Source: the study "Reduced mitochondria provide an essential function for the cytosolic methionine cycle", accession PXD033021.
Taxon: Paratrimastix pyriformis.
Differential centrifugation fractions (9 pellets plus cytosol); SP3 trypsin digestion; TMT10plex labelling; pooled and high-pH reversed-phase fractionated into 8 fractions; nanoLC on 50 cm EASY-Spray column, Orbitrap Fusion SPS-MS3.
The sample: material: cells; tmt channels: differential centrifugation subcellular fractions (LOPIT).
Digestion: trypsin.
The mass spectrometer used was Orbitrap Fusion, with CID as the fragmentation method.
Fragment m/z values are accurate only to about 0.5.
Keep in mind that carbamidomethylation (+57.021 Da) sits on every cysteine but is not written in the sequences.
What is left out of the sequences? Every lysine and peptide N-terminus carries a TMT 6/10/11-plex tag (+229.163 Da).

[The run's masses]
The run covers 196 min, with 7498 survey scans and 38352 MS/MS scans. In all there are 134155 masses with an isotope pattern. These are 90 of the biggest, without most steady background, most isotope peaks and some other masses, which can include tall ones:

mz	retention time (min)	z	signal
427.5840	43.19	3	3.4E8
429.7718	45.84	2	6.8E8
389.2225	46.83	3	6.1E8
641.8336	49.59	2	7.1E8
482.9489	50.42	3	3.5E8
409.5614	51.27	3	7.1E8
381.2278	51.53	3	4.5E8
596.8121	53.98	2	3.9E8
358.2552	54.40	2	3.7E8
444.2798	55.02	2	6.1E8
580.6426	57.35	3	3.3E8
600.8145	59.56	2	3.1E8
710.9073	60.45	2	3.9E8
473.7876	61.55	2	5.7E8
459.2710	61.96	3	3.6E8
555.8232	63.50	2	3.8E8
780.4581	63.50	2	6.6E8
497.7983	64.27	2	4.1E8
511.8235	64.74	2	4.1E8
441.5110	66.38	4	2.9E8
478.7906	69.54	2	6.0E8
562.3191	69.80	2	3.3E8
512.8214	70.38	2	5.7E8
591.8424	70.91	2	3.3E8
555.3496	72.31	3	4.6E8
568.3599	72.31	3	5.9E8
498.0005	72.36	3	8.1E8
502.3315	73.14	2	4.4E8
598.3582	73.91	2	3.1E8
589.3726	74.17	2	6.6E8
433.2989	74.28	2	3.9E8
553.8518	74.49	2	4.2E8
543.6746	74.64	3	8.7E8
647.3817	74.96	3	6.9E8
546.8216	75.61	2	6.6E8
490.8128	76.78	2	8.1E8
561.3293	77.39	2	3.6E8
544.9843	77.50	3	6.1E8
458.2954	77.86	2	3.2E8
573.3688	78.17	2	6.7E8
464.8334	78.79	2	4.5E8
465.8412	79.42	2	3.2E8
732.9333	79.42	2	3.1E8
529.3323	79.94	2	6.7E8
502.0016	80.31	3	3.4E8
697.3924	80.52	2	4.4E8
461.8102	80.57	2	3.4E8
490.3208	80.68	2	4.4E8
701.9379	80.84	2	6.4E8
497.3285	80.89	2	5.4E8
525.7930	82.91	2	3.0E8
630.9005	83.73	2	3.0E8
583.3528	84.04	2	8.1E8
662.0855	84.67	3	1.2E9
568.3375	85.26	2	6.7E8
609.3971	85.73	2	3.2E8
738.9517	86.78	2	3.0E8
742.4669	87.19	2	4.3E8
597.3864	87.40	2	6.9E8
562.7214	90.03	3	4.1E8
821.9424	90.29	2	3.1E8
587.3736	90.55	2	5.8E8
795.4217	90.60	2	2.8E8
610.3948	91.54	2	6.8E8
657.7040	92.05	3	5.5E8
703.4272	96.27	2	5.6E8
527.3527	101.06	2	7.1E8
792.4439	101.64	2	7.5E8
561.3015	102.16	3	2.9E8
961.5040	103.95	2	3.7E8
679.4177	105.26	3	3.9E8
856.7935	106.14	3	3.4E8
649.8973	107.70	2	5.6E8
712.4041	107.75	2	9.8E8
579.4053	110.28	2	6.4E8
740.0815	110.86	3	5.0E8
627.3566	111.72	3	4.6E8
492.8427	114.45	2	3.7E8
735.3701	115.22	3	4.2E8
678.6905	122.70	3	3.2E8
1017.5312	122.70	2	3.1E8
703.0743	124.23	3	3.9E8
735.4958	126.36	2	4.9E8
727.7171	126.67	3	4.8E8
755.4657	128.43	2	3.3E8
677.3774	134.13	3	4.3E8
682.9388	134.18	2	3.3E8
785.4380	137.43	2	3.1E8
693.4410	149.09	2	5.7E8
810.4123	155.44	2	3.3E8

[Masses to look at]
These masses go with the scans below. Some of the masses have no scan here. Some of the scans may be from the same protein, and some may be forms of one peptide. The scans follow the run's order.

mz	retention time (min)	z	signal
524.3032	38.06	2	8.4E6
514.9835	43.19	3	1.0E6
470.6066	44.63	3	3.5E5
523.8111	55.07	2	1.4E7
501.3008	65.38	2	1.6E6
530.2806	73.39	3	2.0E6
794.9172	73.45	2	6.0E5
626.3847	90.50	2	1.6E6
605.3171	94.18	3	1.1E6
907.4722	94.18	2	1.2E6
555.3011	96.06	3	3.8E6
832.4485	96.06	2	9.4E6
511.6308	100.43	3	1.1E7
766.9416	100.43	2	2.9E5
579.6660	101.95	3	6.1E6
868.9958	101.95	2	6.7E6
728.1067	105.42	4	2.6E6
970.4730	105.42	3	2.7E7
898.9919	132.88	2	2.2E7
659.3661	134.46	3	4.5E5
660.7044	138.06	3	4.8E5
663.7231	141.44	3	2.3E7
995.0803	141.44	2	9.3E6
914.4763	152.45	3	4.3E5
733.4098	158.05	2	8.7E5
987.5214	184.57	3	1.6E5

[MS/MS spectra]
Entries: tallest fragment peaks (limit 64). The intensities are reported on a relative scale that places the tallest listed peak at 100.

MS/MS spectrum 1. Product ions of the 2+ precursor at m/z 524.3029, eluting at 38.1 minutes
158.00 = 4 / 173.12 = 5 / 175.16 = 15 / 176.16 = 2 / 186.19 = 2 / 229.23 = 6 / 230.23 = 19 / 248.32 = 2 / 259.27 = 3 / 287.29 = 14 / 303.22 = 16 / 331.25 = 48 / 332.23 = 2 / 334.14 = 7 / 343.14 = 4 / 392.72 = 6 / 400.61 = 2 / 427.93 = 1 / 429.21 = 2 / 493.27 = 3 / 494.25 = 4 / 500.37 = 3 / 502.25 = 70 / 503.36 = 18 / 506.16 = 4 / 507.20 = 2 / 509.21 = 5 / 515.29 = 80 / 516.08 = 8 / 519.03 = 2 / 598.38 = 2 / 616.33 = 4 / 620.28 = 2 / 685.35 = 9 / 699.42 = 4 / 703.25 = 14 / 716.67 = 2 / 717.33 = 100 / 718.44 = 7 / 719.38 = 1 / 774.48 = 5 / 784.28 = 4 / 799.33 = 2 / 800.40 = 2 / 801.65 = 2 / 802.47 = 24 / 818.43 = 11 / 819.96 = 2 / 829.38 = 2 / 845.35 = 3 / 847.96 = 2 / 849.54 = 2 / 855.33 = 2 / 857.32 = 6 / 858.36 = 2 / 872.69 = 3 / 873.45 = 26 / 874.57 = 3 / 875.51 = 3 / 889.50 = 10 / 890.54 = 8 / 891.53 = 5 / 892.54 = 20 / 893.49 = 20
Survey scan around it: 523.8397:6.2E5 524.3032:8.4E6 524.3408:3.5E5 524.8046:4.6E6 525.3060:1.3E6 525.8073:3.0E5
Interpreted peaks:
158.00 → y1-NH3+
175.16 → y1+
303.22 → a1+
331.25 → b1+
502.25 → y5-NH3+
503.36 → y5-NH3+ isotope
515.29 → precursor-H2O++
598.38 → b4-H2O+
616.33 → b4+
685.35 → b5-H2O+
699.42 → y7-H2O+
703.25 → b5+
717.33 → y7+
718.44 → y7+ isotope
774.48 → a6+
802.47 → b6+
873.45 → b7+
874.57 → b7+ isotope
Candidate: TPTSSVAR
ID confidence: fairly confident
Source protein: PH domain-containing protein (PAPYR_4931, A0ABQ8UIS6)

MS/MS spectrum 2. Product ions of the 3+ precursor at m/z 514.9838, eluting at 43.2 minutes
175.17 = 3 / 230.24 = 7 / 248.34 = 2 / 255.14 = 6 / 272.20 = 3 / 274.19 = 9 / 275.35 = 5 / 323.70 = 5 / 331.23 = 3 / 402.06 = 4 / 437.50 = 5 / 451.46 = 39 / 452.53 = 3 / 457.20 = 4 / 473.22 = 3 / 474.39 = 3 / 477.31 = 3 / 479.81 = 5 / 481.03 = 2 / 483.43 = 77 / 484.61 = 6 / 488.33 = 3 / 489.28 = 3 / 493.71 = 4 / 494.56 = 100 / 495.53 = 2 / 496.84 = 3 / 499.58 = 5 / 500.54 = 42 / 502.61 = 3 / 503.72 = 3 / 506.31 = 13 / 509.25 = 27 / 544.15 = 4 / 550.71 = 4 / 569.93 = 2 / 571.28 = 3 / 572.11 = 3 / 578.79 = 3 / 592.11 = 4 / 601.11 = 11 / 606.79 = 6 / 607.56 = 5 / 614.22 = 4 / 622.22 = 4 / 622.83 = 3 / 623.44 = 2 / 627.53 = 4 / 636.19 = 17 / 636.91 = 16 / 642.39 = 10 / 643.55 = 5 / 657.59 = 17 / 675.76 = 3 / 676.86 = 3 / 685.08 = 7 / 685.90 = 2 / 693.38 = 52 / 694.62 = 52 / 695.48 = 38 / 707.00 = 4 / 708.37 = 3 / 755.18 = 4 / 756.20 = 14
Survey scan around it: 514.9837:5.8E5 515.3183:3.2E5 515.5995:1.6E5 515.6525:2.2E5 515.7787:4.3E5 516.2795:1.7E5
Interpreted peaks:
175.17 → y1+
272.20 → y2+
331.23 → b1+
451.46 → b5++
473.22 → b3+
500.54 → y7++
509.25 → precursor-H2O+++
601.11 → b8++
636.19 → b9++
642.39 → y6+
643.55 → y6+ isotope
Candidate: TAAAKPTTAPR
ID confidence: confident
Source protein: CDT1 Geminin-binding domain-containing protein (PAPYR_1409, A0ABQ8USV4)

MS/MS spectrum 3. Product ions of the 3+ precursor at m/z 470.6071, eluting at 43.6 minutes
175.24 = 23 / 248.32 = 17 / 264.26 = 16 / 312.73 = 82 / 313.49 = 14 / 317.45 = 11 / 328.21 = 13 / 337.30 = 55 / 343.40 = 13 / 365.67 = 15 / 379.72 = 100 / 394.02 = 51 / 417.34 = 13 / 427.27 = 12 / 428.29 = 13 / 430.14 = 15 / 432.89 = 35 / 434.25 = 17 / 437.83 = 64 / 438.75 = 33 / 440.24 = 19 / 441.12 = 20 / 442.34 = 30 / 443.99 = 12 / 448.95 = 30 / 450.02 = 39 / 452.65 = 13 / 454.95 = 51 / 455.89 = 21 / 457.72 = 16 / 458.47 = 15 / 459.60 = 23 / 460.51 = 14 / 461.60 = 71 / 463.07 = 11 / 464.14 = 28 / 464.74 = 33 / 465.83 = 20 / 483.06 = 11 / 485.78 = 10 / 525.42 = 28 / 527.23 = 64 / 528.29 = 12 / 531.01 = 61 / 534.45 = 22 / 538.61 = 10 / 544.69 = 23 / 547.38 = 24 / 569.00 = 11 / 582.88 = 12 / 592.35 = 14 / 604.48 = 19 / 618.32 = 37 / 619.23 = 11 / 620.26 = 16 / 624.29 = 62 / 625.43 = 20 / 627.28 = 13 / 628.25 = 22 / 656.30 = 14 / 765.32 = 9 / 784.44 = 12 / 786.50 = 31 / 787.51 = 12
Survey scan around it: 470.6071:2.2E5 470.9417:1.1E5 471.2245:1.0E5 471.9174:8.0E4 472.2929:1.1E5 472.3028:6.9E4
Interpreted peaks:
175.24 → y1+
264.26 → y5++
312.73 → y6++
337.30 → b4++
394.02 → b5++
430.14 → y4+
442.34 → b6++
464.74 → precursor-H2O+++
527.23 → y5+
528.29 → y5+ isotope
534.45 → b8++
582.88 → b9++
618.32 → b10++
624.29 → y6+
625.43 → y6+ isotope
656.30 → b4-NH3+
786.50 → b5+
787.51 → b5+ isotope
Candidate: REASIPPSPAR
ID confidence: confident
Source protein: PH domain-containing protein (PAPYR_4931, A0ABQ8UIS6)

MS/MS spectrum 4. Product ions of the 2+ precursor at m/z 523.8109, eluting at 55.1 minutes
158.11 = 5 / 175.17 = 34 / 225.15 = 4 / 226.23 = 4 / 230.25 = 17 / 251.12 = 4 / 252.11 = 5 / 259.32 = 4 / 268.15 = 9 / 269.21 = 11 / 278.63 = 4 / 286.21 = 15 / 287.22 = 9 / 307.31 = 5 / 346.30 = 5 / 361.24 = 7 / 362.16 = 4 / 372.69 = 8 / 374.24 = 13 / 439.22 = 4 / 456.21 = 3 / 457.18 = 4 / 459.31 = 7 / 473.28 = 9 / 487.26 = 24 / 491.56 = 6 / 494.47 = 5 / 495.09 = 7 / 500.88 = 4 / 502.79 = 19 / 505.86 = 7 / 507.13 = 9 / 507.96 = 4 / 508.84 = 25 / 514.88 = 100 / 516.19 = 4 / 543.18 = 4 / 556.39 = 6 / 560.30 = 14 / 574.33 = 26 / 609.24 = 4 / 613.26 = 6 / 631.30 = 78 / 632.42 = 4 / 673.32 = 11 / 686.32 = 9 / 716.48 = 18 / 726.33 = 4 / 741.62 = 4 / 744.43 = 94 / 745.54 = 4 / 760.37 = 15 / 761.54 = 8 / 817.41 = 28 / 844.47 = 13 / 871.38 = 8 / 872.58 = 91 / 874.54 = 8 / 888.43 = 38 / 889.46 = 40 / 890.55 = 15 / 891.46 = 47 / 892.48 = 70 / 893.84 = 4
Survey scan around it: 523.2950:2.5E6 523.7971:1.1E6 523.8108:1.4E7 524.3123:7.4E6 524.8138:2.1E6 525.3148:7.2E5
Interpreted peaks:
158.11 → y1-NH3+
175.17 → y1+
259.32 → a1+
286.21 → y2-NH3+
287.22 → b1+
346.30 → a2+
374.24 → b2+
456.21 → y4-NH3+
459.31 → a3+
473.28 → y4+
487.26 → b3+
514.88 → precursor-H2O++
543.18 → y5-NH3+
556.39 → b4-H2O+
560.30 → y5+
574.33 → b4+
613.26 → b5-H2O+
631.30 → b5+
632.42 → b5+ isotope
673.32 → y6+
716.48 → a6+
726.33 → b6-H2O+
744.43 → b6+
745.54 → b6+ isotope
760.37 → y7+
761.54 → y7+ isotope
844.47 → a7+
872.58 → b7+
Candidate: GSLSGLQR
ID confidence: confident
Source protein: PH domain-containing protein (PAPYR_4931, A0ABQ8UIS6)

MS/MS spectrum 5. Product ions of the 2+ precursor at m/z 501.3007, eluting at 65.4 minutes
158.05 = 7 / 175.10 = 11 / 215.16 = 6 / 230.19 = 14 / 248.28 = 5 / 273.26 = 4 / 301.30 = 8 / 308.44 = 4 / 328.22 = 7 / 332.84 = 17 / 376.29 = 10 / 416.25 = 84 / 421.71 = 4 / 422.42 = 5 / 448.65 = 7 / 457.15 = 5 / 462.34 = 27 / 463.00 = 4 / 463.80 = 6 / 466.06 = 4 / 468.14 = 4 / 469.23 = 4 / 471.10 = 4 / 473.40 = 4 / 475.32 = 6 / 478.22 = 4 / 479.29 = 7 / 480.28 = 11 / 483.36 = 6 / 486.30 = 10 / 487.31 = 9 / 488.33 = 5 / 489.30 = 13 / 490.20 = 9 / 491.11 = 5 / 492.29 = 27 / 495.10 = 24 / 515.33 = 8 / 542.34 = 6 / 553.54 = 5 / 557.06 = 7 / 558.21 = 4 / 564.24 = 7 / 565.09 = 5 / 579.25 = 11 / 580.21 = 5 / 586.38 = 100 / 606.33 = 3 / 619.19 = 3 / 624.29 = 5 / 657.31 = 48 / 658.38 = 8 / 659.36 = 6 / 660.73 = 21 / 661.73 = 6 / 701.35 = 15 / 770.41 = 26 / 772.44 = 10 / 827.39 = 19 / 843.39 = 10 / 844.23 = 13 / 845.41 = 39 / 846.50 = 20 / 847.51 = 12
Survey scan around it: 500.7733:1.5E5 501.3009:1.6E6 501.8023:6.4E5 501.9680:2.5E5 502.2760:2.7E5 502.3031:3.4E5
Interpreted peaks:
158.05 → y1-NH3+
175.10 → y1+
215.16 → y2-NH3+
273.26 → a1+
301.30 → b1+
328.22 → y3-NH3+
416.25 → y4+ or b2+
487.31 → y5+ or a3+
492.29 → precursor-H2O++
515.33 → b3+
586.38 → y6+
657.31 → b5+
658.38 → b5+ isotope
701.35 → y7+
770.41 → b6+
827.39 → b7+
Candidate: ADVAALGR
ID confidence: confident
Source protein: Exportin-1/Importin-beta-like domain-containing protein (PAPYR_7513, A0ABQ8UFC4)

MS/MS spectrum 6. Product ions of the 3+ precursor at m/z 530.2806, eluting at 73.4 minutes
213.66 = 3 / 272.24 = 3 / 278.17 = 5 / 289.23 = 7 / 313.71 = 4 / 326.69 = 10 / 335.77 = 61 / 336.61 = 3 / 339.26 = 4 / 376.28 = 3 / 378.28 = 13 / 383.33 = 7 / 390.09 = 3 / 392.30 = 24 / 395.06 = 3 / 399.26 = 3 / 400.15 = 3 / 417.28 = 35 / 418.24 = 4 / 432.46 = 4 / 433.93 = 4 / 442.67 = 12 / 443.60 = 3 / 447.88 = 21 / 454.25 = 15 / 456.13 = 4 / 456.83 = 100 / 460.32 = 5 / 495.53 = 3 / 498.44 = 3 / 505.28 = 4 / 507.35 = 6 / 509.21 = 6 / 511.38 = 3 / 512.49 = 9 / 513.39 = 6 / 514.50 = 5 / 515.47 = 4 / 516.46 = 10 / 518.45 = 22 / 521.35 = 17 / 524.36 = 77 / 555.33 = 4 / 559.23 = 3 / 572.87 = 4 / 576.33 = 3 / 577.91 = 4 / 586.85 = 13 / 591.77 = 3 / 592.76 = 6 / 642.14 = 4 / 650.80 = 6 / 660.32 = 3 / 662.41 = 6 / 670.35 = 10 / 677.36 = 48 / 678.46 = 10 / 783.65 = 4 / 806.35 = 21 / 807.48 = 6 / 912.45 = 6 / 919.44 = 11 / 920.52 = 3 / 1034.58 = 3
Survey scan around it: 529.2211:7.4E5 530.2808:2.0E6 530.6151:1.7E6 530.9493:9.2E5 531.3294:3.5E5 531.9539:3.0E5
Interpreted peaks:
335.77 → b4++
339.26 → y5++
392.30 → b5++
417.28 → y3+
418.24 → y3+ isotope
447.88 → b6-H2O++
454.25 → b2+
456.83 → b6++
460.32 → y7++
521.35 → b7-H2O++
524.36 → precursor-H2O+++
555.33 → b3+
586.85 → b8++
650.80 → b9++
670.35 → b4+
677.36 → y5+
678.46 → y5+ isotope
806.35 → y6+
807.48 → y6+ isotope
912.45 → b6+
919.44 → y7+
920.52 → y7+ isotope
1034.58 → y8+
Candidate: SHTDLEFLQNR
ID confidence: confident
Source protein: PH domain-containing protein (PAPYR_4931, A0ABQ8UIS6)

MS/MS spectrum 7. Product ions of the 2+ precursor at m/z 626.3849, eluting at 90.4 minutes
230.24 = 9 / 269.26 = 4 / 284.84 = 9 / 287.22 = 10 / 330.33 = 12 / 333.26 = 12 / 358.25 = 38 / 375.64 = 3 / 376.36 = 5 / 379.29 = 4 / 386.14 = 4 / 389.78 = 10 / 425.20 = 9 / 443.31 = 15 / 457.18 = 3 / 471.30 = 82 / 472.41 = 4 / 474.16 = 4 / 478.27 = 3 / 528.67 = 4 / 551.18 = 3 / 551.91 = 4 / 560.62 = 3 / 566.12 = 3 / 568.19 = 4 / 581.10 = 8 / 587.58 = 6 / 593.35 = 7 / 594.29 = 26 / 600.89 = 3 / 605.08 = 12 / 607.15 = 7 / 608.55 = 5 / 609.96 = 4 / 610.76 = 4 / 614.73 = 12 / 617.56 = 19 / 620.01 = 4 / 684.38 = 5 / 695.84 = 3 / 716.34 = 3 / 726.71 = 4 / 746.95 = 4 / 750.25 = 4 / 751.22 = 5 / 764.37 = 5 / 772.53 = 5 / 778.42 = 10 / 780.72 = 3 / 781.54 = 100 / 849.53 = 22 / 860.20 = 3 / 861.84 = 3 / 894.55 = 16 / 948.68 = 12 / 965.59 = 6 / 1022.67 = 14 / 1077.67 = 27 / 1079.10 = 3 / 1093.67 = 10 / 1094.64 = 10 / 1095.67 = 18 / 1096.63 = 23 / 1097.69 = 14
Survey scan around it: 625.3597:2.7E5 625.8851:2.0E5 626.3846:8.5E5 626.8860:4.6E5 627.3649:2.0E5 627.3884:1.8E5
Interpreted peaks:
287.22 → b1+
330.33 → a2+
358.25 → b2+
386.14 → y3-NH3+
443.31 → a3+
457.18 → y4-NH3+
471.30 → b3+
472.41 → b3+ isotope
617.56 → precursor-H2O++
684.38 → y6+
764.37 → y7-NH3+
778.42 → b6+
781.54 → y7+
849.53 → b7+
894.55 → y8+
948.68 → b8+
965.59 → y9+
1077.67 → b9+
Candidate: GALPPLAVER
ID confidence: confident
Source protein: Metallophosphatase family protein (PAPYR_1845, A0ABQ8URE5)

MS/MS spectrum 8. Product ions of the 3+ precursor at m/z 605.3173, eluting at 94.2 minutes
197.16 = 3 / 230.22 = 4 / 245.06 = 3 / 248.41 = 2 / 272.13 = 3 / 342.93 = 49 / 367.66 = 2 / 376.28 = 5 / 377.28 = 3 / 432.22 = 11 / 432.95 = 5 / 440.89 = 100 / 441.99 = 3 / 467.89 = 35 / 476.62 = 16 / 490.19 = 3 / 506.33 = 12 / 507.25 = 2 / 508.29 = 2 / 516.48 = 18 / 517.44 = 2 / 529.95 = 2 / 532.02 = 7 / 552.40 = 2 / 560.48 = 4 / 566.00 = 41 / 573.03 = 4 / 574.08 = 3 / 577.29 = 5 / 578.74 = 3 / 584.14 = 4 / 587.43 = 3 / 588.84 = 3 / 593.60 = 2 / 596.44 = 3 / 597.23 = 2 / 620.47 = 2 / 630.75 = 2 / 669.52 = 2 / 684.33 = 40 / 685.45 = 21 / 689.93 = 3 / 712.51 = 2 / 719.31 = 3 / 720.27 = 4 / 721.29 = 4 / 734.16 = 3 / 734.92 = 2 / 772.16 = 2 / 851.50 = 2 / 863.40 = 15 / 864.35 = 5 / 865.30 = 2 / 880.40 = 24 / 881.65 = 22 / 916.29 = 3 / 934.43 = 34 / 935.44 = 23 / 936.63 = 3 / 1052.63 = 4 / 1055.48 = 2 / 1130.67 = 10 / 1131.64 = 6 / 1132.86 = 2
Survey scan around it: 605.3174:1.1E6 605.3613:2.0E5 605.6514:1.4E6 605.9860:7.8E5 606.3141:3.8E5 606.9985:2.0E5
Interpreted peaks:
272.13 → y2+
342.93 → y6++
432.22 → b5++ or y8-NH3++
440.89 → y8++
467.89 → b6++ or y9-NH3++
476.62 → y9++
516.48 → b7++
566.00 → b8++
577.29 → a3+
684.33 → y6+
685.45 → y6+ isotope
719.31 → y13++
863.40 → b5+
864.35 → b5+ isotope
880.40 → y8+
934.43 → b6+
935.44 → b6+ isotope
1130.67 → b8+
1131.64 → b8+ isotope
Candidate: FVEEEAPVPM[Oxidation]PAPR
ID confidence: confident
Source protein: PH domain-containing protein (PAPYR_4931, A0ABQ8UIS6)

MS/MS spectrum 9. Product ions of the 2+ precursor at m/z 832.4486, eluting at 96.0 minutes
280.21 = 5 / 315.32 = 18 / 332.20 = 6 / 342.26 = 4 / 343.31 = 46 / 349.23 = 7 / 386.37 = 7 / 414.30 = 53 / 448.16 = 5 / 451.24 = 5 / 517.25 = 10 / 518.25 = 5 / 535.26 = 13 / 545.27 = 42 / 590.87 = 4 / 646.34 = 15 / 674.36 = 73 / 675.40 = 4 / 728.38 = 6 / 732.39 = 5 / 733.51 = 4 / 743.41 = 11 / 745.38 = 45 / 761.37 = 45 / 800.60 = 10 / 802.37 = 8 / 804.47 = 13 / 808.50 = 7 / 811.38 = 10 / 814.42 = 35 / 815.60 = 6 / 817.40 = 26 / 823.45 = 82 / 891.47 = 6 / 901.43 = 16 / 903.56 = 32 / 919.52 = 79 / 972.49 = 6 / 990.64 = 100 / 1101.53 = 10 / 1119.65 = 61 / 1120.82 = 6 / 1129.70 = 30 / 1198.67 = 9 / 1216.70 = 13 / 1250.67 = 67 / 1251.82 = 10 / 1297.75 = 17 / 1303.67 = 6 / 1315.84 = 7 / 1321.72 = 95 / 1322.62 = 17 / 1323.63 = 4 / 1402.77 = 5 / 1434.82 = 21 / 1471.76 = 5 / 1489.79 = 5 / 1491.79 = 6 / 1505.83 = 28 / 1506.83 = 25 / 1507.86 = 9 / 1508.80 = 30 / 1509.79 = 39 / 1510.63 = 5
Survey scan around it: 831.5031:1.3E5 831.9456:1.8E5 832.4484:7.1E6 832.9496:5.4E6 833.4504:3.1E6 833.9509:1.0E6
Interpreted peaks:
315.32 → a1+
332.20 → y3-NH3+
343.31 → b1+
349.23 → y3+
386.37 → a2+
414.30 → b2+
448.16 → y4+
517.25 → y5-H2O+ or a3+
535.26 → y5+
545.27 → b3+
646.34 → a4+
674.36 → b4+
675.40 → b4+ isotope
728.38 → y7-NH3+
743.41 → b5-H2O+
745.38 → y7+
761.37 → b5+
804.47 → a6+
814.42 → b6-H2O+
815.60 → b6-H2O+ isotope
823.45 → precursor-H2O++
891.47 → a7+
901.43 → b7-H2O+
903.56 → y9+
919.52 → b7+
972.49 → y10-H2O+
990.64 → y10+
1119.65 → y11+
1120.82 → y11+ isotope
1129.70 → b9+
1198.67 → b10-H2O+
1216.70 → b10+
1250.67 → y12+
1251.82 → y12+ isotope
1297.75 → b11-H2O+
1303.67 → y13-H2O+
1315.84 → b11+
1321.72 → y13+
1322.62 → y13+ isotope
1402.77 → b12+
1471.76 → b13-H2O+
1489.79 → b13+
Candidate: LAMESASPISVSSR
ID confidence: confident
Source protein: PH domain-containing protein (PAPYR_4931, A0ABQ8UIS6)

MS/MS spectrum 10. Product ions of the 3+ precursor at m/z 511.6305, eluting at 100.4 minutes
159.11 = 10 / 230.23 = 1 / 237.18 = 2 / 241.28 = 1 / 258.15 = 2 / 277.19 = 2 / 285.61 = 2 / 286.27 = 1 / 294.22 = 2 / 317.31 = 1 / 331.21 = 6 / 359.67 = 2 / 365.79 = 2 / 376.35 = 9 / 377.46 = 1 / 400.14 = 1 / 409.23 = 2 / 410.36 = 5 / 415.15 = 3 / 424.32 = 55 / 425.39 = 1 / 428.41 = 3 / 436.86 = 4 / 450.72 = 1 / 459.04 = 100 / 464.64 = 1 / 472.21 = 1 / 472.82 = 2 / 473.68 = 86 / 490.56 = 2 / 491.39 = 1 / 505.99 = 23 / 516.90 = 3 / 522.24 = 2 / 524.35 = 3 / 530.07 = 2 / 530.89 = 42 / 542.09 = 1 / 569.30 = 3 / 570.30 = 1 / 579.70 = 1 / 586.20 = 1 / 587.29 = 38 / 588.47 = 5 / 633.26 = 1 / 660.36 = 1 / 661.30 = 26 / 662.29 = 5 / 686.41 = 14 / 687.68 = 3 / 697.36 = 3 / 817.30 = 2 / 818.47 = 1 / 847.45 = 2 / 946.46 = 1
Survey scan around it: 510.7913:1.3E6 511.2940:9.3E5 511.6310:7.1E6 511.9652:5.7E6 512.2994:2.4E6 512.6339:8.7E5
Interpreted peaks:
159.11 → W immonium
237.18 → y2++
331.21 → b3++
376.35 → y1+
377.46 → y1+ isotope
415.15 → b4-H2O++
424.32 → b4++
436.86 → y5++
473.68 → b5++
524.35 → b2+
530.89 → b6++
569.30 → y3-H2O+
570.30 → y3-H2O+ isotope
587.29 → y3+
588.47 → y3+ isotope
661.30 → b3+
662.29 → b3+ isotope
686.41 → y4+
847.45 → b4+
Candidate: FFHWVNPK
ID confidence: confident
Source protein: PH domain-containing protein (PAPYR_4931, A0ABQ8UIS6)

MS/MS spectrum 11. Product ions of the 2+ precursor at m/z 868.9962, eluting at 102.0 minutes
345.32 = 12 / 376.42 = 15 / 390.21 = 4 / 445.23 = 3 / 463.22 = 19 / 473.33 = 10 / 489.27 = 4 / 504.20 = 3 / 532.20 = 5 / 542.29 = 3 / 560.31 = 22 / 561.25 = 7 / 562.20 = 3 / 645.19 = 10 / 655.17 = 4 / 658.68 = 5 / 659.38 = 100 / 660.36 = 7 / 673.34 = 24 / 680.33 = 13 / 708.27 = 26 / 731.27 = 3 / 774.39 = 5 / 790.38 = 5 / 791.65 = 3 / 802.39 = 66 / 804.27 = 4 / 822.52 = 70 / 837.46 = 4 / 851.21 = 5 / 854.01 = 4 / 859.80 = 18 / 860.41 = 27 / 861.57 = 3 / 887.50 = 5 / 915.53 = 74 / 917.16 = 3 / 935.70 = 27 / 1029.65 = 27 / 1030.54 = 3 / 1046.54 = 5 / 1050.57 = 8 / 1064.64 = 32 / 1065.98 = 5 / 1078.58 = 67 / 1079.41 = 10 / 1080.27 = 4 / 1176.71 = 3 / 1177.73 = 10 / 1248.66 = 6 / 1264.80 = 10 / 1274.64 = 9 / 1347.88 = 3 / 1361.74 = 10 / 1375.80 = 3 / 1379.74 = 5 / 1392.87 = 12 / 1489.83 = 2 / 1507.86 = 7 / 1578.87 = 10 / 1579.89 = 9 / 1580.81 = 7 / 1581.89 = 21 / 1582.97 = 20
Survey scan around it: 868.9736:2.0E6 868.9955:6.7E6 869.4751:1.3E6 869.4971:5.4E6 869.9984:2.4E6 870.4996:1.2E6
Interpreted peaks:
345.32 → b1+
376.42 → y1+
463.22 → y2+
473.33 → b2+
542.29 → b3-H2O+
560.31 → b3+
561.25 → b3+ isotope
659.38 → y4+
660.36 → y4+ isotope
673.34 → b4+
774.39 → a5+
802.39 → b5+
822.52 → y5+
859.80 → precursor-H2O++
887.50 → a6+
915.53 → b6+
935.70 → y6+
1046.54 → y7-H2O+
1050.57 → a7+
1064.64 → y7+
1078.58 → b7+
1079.41 → b7+ isotope
1177.73 → y8+
1264.80 → y9+
1274.64 → b9+
1361.74 → b10+
1375.80 → y10-NH3+
1392.87 → y10+
Candidate: DQSIEIYPVSK
ID confidence: confident
Source protein: PH domain-containing protein (PAPYR_4931, A0ABQ8UIS6)

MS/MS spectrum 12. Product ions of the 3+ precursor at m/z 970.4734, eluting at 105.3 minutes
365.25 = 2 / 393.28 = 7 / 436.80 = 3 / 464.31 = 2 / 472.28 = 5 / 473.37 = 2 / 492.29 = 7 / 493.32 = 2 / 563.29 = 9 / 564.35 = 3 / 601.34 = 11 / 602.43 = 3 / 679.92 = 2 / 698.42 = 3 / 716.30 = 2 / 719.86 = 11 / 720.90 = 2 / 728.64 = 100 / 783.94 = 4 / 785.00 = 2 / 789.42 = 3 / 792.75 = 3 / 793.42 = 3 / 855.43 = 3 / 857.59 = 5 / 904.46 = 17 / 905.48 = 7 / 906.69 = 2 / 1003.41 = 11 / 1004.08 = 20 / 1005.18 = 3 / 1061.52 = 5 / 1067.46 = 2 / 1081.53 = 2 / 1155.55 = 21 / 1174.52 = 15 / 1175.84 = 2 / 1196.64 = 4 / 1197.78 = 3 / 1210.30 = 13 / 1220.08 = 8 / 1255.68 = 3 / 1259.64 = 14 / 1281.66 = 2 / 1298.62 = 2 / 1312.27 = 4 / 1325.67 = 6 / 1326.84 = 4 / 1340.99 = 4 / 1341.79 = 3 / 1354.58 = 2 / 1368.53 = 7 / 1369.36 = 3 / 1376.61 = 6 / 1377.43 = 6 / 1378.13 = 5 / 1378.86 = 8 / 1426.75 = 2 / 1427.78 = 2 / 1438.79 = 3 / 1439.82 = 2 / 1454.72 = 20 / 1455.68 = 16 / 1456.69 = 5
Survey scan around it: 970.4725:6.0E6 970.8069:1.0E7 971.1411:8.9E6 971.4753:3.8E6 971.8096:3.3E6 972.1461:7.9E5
Interpreted peaks:
393.28 → b1+
436.80 → y7++
472.28 → y4+
473.37 → y4+ isotope
492.29 → b2+
493.32 → b2+ isotope
563.29 → b3+
564.35 → b3+ isotope
601.34 → y5+
602.43 → y5+ isotope
698.42 → y6-H2O+
719.86 → y12-NH3++ or y12-H2O++
728.64 → y12++
783.94 → y13-H2O++
789.42 → b5+
792.75 → y13++
855.43 → y7-NH3+
857.59 → y14++
904.46 → b6+
905.48 → b6+ isotope
1003.41 → y16++
1081.53 → y9-NH3+
1174.52 → y19++
1196.64 → b8+
1197.78 → b8+ isotope
1325.67 → b9+
1326.84 → b9+ isotope
1454.72 → b10+
Candidate: YVAPEDYEEEPPYPERDEALLR
ID confidence: confident
Source protein: PH domain-containing protein (PAPYR_4931, A0ABQ8UIS6)

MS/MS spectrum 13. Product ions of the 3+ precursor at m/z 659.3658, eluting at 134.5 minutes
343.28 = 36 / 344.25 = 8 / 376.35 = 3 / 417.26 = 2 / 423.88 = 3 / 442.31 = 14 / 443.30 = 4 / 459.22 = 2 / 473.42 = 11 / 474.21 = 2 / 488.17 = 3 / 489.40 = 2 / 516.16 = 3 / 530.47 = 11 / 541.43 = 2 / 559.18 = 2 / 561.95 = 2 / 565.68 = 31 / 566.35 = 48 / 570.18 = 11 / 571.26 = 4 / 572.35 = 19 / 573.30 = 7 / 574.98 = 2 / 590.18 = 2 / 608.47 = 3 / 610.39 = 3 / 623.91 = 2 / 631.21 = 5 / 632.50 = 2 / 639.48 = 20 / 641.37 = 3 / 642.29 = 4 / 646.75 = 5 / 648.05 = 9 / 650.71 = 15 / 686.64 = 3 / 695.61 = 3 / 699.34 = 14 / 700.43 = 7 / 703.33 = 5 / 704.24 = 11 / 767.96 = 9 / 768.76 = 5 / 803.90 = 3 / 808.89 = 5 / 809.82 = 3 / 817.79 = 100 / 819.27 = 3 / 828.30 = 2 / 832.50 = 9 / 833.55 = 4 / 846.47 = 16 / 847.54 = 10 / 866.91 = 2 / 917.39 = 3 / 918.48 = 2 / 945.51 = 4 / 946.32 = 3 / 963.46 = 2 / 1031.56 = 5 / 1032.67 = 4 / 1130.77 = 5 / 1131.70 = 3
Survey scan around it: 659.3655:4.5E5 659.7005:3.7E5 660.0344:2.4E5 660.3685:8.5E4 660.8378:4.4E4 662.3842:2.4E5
Interpreted peaks:
343.28 → y3+
442.31 → y4+
443.30 → y4+ isotope
473.42 → a3+ or b7++
530.47 → b8++
565.68 → b9++
572.35 → b4+
573.30 → b4+ isotope
639.48 → b10++
699.34 → y6+
700.43 → y6+ isotope
704.24 → b11++
767.96 → b12++
817.79 → b13++
832.50 → b6+
833.55 → b6+ isotope
846.47 → y7+
847.54 → y7+ isotope
945.51 → b7+
946.32 → b7+ isotope
1031.56 → y9+
1032.67 → y9+ isotope
1130.77 → b9+
1131.70 → b9+ isotope
Candidate: ASLAPYLNAFEQVPAR
ID confidence: confident
Source protein: Uncharacterized protein (PAPYR_8693, A0ABQ8UH72)

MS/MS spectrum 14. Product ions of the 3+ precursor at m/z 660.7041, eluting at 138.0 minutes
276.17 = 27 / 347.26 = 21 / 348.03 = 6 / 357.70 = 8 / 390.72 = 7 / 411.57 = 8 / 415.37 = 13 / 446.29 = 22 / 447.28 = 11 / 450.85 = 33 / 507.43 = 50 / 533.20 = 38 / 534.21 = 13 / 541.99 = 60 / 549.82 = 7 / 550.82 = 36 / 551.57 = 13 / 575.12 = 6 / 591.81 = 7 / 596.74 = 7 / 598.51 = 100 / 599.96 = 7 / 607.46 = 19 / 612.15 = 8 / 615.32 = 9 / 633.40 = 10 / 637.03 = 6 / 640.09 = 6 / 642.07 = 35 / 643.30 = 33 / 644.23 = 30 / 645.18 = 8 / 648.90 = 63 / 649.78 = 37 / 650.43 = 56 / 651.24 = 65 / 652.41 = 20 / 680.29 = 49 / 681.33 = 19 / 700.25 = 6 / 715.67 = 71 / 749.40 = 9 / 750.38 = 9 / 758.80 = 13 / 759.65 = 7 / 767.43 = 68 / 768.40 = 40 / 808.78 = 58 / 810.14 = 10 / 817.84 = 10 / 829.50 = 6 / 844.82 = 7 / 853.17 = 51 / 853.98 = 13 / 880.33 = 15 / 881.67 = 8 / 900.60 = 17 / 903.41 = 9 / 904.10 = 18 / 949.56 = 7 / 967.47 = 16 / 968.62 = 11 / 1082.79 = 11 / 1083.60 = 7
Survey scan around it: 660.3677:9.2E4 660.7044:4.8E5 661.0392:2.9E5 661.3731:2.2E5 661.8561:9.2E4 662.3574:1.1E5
Interpreted peaks:
276.17 → y2+
347.26 → y3+
357.70 → b5++
415.37 → b6++
446.29 → y4+
507.43 → b8++
533.20 → y5+
534.21 → y5+ isotope
541.99 → b9-H2O++
550.82 → b9++
598.51 → b10-H2O++
607.46 → b10++
615.32 → b4+
642.07 → b11-H2O++
651.24 → b11++
680.29 → y6+
681.33 → y6+ isotope
715.67 → b12-H2O++
749.40 → y7-H2O+
750.38 → y7-NH3+
767.43 → y7+
768.40 → y7+ isotope
817.84 → b14++
829.50 → b6+
853.17 → b15++
900.60 → b7+
903.41 → b16++
949.56 → y9-H2O+
967.47 → y9+
968.62 → y9+ isotope
Candidate: ALSNVDALSLSFSVATR
ID confidence: confident
Source protein: PH domain-containing protein (PAPYR_4931, A0ABQ8UIS6)

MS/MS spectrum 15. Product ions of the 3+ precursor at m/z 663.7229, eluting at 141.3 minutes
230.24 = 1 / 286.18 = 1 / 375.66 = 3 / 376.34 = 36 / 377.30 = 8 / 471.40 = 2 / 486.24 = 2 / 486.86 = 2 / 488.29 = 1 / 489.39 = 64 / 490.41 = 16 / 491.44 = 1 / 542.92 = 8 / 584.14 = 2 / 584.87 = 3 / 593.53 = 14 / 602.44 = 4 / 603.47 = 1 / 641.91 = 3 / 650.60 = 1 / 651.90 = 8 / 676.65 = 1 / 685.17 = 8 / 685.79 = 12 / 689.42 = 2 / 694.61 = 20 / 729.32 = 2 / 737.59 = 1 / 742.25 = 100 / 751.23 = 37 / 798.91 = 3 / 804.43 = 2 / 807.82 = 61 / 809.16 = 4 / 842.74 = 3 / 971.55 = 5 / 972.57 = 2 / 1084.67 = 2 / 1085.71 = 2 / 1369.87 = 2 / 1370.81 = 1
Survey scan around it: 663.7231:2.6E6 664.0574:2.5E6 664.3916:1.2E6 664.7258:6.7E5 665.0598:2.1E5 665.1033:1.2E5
Interpreted peaks:
376.34 → y1+
377.30 → y1+ isotope
471.40 → y2-H2O+
486.24 → b6++
489.39 → y2+
490.41 → y2+ isotope
542.92 → b7++
593.53 → b8++
602.44 → y3+
603.47 → y3+ isotope
641.91 → b9-H2O++
689.42 → y4+
694.61 → b10++
729.32 → b4+
742.25 → b11-H2O++
751.23 → b11++
807.82 → b12++
971.55 → b6+
972.57 → b6+ isotope
1084.67 → b7+
1085.71 → b7+ isotope
Candidate: LEEQLELTDSLLK
ID confidence: confident
Source protein: PH domain-containing protein (PAPYR_4931, A0ABQ8UIS6)

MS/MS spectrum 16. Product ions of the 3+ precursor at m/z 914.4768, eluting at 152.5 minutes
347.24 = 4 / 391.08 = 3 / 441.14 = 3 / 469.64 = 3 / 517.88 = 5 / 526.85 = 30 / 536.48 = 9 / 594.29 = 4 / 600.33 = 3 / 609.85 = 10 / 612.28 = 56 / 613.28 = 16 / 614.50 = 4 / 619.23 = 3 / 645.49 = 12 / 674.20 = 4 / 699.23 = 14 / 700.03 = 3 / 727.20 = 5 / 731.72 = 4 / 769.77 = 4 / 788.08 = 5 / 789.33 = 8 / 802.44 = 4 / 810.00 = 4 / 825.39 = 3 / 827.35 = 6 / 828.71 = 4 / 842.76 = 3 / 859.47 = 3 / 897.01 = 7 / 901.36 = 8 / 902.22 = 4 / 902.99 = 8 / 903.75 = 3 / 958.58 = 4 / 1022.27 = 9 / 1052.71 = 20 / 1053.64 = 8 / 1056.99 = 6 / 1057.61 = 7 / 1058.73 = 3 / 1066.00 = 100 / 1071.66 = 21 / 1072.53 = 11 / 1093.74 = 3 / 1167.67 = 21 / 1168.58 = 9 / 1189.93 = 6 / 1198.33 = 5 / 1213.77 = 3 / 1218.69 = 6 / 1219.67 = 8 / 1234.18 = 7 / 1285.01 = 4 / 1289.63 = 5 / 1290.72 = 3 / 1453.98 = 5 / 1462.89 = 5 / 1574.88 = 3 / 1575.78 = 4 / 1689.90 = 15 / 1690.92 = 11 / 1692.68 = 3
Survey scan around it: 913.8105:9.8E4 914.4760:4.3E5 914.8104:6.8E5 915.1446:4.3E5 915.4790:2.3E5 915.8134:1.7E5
Interpreted peaks:
347.24 → y3+
526.85 → y10++
536.48 → b8++
594.29 → y6-H2O+
600.33 → b3+
609.85 → b9++
612.28 → y6+
613.28 → y6+ isotope
645.49 → b10++
699.23 → y7+
788.08 → b13++
802.44 → b5+
901.36 → b6+
902.22 → b6+ isotope
958.58 → b7+
1022.27 → b17++
1052.71 → y10+
1053.64 → y10+ isotope
1066.00 → b18++
1071.66 → b8+ or y21++
1167.67 → y11+
1168.58 → y11+ isotope
1198.33 → b21++
1218.69 → b9+
1289.63 → b10+
1290.72 → b10+ isotope
1574.88 → b13+
1575.78 → b13+ isotope
1689.90 → b14+
1690.92 → b14+ isotope
Candidate: WLASDVGLFAGDLDPQQSPPAATR
ID confidence: confident
Source protein: Metallophosphatase family protein (PAPYR_1845, A0ABQ8URE5)

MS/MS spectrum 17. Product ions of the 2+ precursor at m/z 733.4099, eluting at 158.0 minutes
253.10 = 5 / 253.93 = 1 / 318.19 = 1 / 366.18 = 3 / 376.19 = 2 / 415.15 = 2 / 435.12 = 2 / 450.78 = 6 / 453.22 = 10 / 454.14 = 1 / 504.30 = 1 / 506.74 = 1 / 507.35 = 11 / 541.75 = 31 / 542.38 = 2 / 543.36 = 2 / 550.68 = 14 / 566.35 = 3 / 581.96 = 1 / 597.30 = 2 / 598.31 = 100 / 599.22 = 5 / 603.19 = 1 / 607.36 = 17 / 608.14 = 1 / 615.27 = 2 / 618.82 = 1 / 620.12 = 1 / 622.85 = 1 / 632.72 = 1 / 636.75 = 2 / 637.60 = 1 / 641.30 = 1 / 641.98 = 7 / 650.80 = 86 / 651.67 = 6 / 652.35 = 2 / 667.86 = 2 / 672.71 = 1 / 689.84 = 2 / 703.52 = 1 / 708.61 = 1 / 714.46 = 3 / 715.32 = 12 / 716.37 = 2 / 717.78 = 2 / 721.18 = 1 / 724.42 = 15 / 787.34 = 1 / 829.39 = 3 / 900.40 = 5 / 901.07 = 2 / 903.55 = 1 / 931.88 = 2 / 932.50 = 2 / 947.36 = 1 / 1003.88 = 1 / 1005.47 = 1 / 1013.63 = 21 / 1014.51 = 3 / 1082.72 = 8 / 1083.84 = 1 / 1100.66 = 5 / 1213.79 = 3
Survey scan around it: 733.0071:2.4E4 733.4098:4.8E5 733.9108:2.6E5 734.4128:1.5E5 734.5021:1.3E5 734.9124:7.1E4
Against scan 14, the neutral mass is about 514.29 Da lighter. Recurring here: scan 14's b4+, b6+ and b7+. Shifted by that mass: scan 14's y7+ to 253.10 (y2+ here), y9+ to 453.22 (y4+ here).
Interpreted peaks:
253.10 → y2+
366.18 → y3+
453.22 → y4+
454.14 → y4+ isotope
566.35 → y5+
597.30 → b4-H2O+
598.31 → b4-NH3+
599.22 → b4-NH3+ isotope
615.27 → b4+
714.46 → b5+
724.42 → precursor-H2O++
829.39 → b6+
900.40 → b7+
1013.63 → b8+
1014.51 → b8+ isotope
1082.72 → b9-H2O+
1083.84 → b9-H2O+ isotope
1100.66 → b9+
1213.79 → b10+
Candidate: ALSNVDALSLSF
ID confidence: confident
Source protein: PH domain-containing protein (PAPYR_4931, A0ABQ8UIS6)

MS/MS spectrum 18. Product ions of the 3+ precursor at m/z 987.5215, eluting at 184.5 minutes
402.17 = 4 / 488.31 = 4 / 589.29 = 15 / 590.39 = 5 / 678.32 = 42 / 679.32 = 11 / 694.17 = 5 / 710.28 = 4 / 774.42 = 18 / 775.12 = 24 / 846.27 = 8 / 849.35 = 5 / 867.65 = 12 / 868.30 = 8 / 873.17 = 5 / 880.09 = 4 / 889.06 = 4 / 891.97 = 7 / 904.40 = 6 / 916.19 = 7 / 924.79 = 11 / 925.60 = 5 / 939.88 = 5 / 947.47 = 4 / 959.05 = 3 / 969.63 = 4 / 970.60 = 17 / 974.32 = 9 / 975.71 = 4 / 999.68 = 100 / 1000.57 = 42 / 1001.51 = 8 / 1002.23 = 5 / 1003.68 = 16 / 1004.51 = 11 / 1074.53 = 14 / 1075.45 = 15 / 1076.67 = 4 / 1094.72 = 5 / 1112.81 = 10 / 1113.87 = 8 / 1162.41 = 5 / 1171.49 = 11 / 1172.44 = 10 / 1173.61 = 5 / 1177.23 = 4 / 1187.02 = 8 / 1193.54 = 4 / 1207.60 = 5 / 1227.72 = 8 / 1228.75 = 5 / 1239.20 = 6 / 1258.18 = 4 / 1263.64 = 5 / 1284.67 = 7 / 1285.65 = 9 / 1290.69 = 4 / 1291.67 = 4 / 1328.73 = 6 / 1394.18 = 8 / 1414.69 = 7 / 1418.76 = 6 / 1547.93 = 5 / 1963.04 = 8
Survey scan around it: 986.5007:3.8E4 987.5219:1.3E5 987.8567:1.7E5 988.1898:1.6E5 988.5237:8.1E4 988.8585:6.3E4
Interpreted peaks:
402.17 → b2+
488.31 → y4+
589.29 → y5+
590.39 → y5+ isotope
678.32 → b4+
679.32 → b4+ isotope
774.42 → b12++
867.65 → b13++
904.40 → b6+
924.79 → b14++
970.60 → y17-H2O++
999.68 → y9+
1000.57 → y9+ isotope
1003.68 → b7+
1004.51 → b7+ isotope
1074.53 → b8+
1112.81 → y10+
1113.87 → y10+ isotope
1187.02 → b19++
1227.72 → y11+
1228.75 → y11+ isotope
1290.69 → b10+
1291.67 → b10+ isotope
1418.76 → b11+
1547.93 → b12+
Candidate: ATYLPEVASEQEWDIPEAITSLLR
ID confidence: confident
Source protein: AmmeMemoRadiSam system protein A (PAPYR_6084, A0ABQ8UG85)

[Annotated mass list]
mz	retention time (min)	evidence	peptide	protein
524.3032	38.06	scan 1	TPTSSVAR	PH domain-containing protein (A0ABQ8UIS6)
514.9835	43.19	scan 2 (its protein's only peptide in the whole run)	TAAAKPTTAPR	CDT1 Geminin-binding domain-containing protein (A0ABQ8USV4) (rests on one peptide)
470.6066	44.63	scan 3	REASIPPSPAR	PH domain-containing protein (A0ABQ8UIS6)
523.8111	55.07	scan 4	GSLSGLQR	PH domain-containing protein (A0ABQ8UIS6)
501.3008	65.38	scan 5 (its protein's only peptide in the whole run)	ADVAALGR	Exportin-1/Importin-beta-like domain-containing protein (A0ABQ8UFC4) (rests on one peptide)
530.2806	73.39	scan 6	SHTDLEFLQNR	PH domain-containing protein (A0ABQ8UIS6)
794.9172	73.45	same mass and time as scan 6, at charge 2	SHTDLEFLQNR	PH domain-containing protein (A0ABQ8UIS6)
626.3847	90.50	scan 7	GALPPLAVER	Metallophosphatase family protein (A0ABQ8URE5)
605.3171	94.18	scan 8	FVEEEAPVPM[Oxidation]PAPR	PH domain-containing protein (A0ABQ8UIS6)
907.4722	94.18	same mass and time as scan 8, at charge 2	FVEEEAPVPM[Oxidation]PAPR	PH domain-containing protein (A0ABQ8UIS6)
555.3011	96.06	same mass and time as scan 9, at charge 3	LAMESASPISVSSR	PH domain-containing protein (A0ABQ8UIS6)
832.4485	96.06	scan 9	LAMESASPISVSSR	PH domain-containing protein (A0ABQ8UIS6)
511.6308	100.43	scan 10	FFHWVNPK	PH domain-containing protein (A0ABQ8UIS6)
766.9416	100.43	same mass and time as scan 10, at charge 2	FFHWVNPK	PH domain-containing protein (A0ABQ8UIS6)
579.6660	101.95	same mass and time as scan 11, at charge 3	DQSIEIYPVSK	PH domain-containing protein (A0ABQ8UIS6)
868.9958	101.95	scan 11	DQSIEIYPVSK	PH domain-containing protein (A0ABQ8UIS6)
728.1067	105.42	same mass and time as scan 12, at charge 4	YVAPEDYEEEPPYPERDEALLR	PH domain-containing protein (A0ABQ8UIS6)
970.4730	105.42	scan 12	YVAPEDYEEEPPYPERDEALLR	PH domain-containing protein (A0ABQ8UIS6)
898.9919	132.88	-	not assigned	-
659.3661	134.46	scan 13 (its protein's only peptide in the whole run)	ASLAPYLNAFEQVPAR	Uncharacterized protein (A0ABQ8UH72) (rests on one peptide)
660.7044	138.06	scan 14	ALSNVDALSLSFSVATR	PH domain-containing protein (A0ABQ8UIS6)
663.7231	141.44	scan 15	LEEQLELTDSLLK	PH domain-containing protein (A0ABQ8UIS6)
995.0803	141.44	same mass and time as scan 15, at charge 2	LEEQLELTDSLLK	PH domain-containing protein (A0ABQ8UIS6)
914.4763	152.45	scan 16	WLASDVGLFAGDLDPQQSPPAATR	Metallophosphatase family protein (A0ABQ8URE5)
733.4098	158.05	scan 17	ALSNVDALSLSF	PH domain-containing protein (A0ABQ8UIS6)
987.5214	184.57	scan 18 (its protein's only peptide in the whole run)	ATYLPEVASEQEWDIPEAITSLLR	AmmeMemoRadiSam system protein A (A0ABQ8UG85) (rests on one peptide)

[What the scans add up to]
- Scans 1, 3, 4, 6, 8, 9, 10, 11, 12, 14, 15 and 17: 12 peptides of PH domain-containing protein (PAPYR_4931, A0ABQ8UIS6). These scans cover residues 49-56, 93-120, 152-175, 213-223, 270-283, 289-296, 412-433, 442-449 and 493-506 of its 525 residues.
- Scans 7 and 16: 2 peptides of Metallophosphatase family protein (PAPYR_1845, A0ABQ8URE5). These scans cover residues 70-79 and 378-401 of its 562 residues.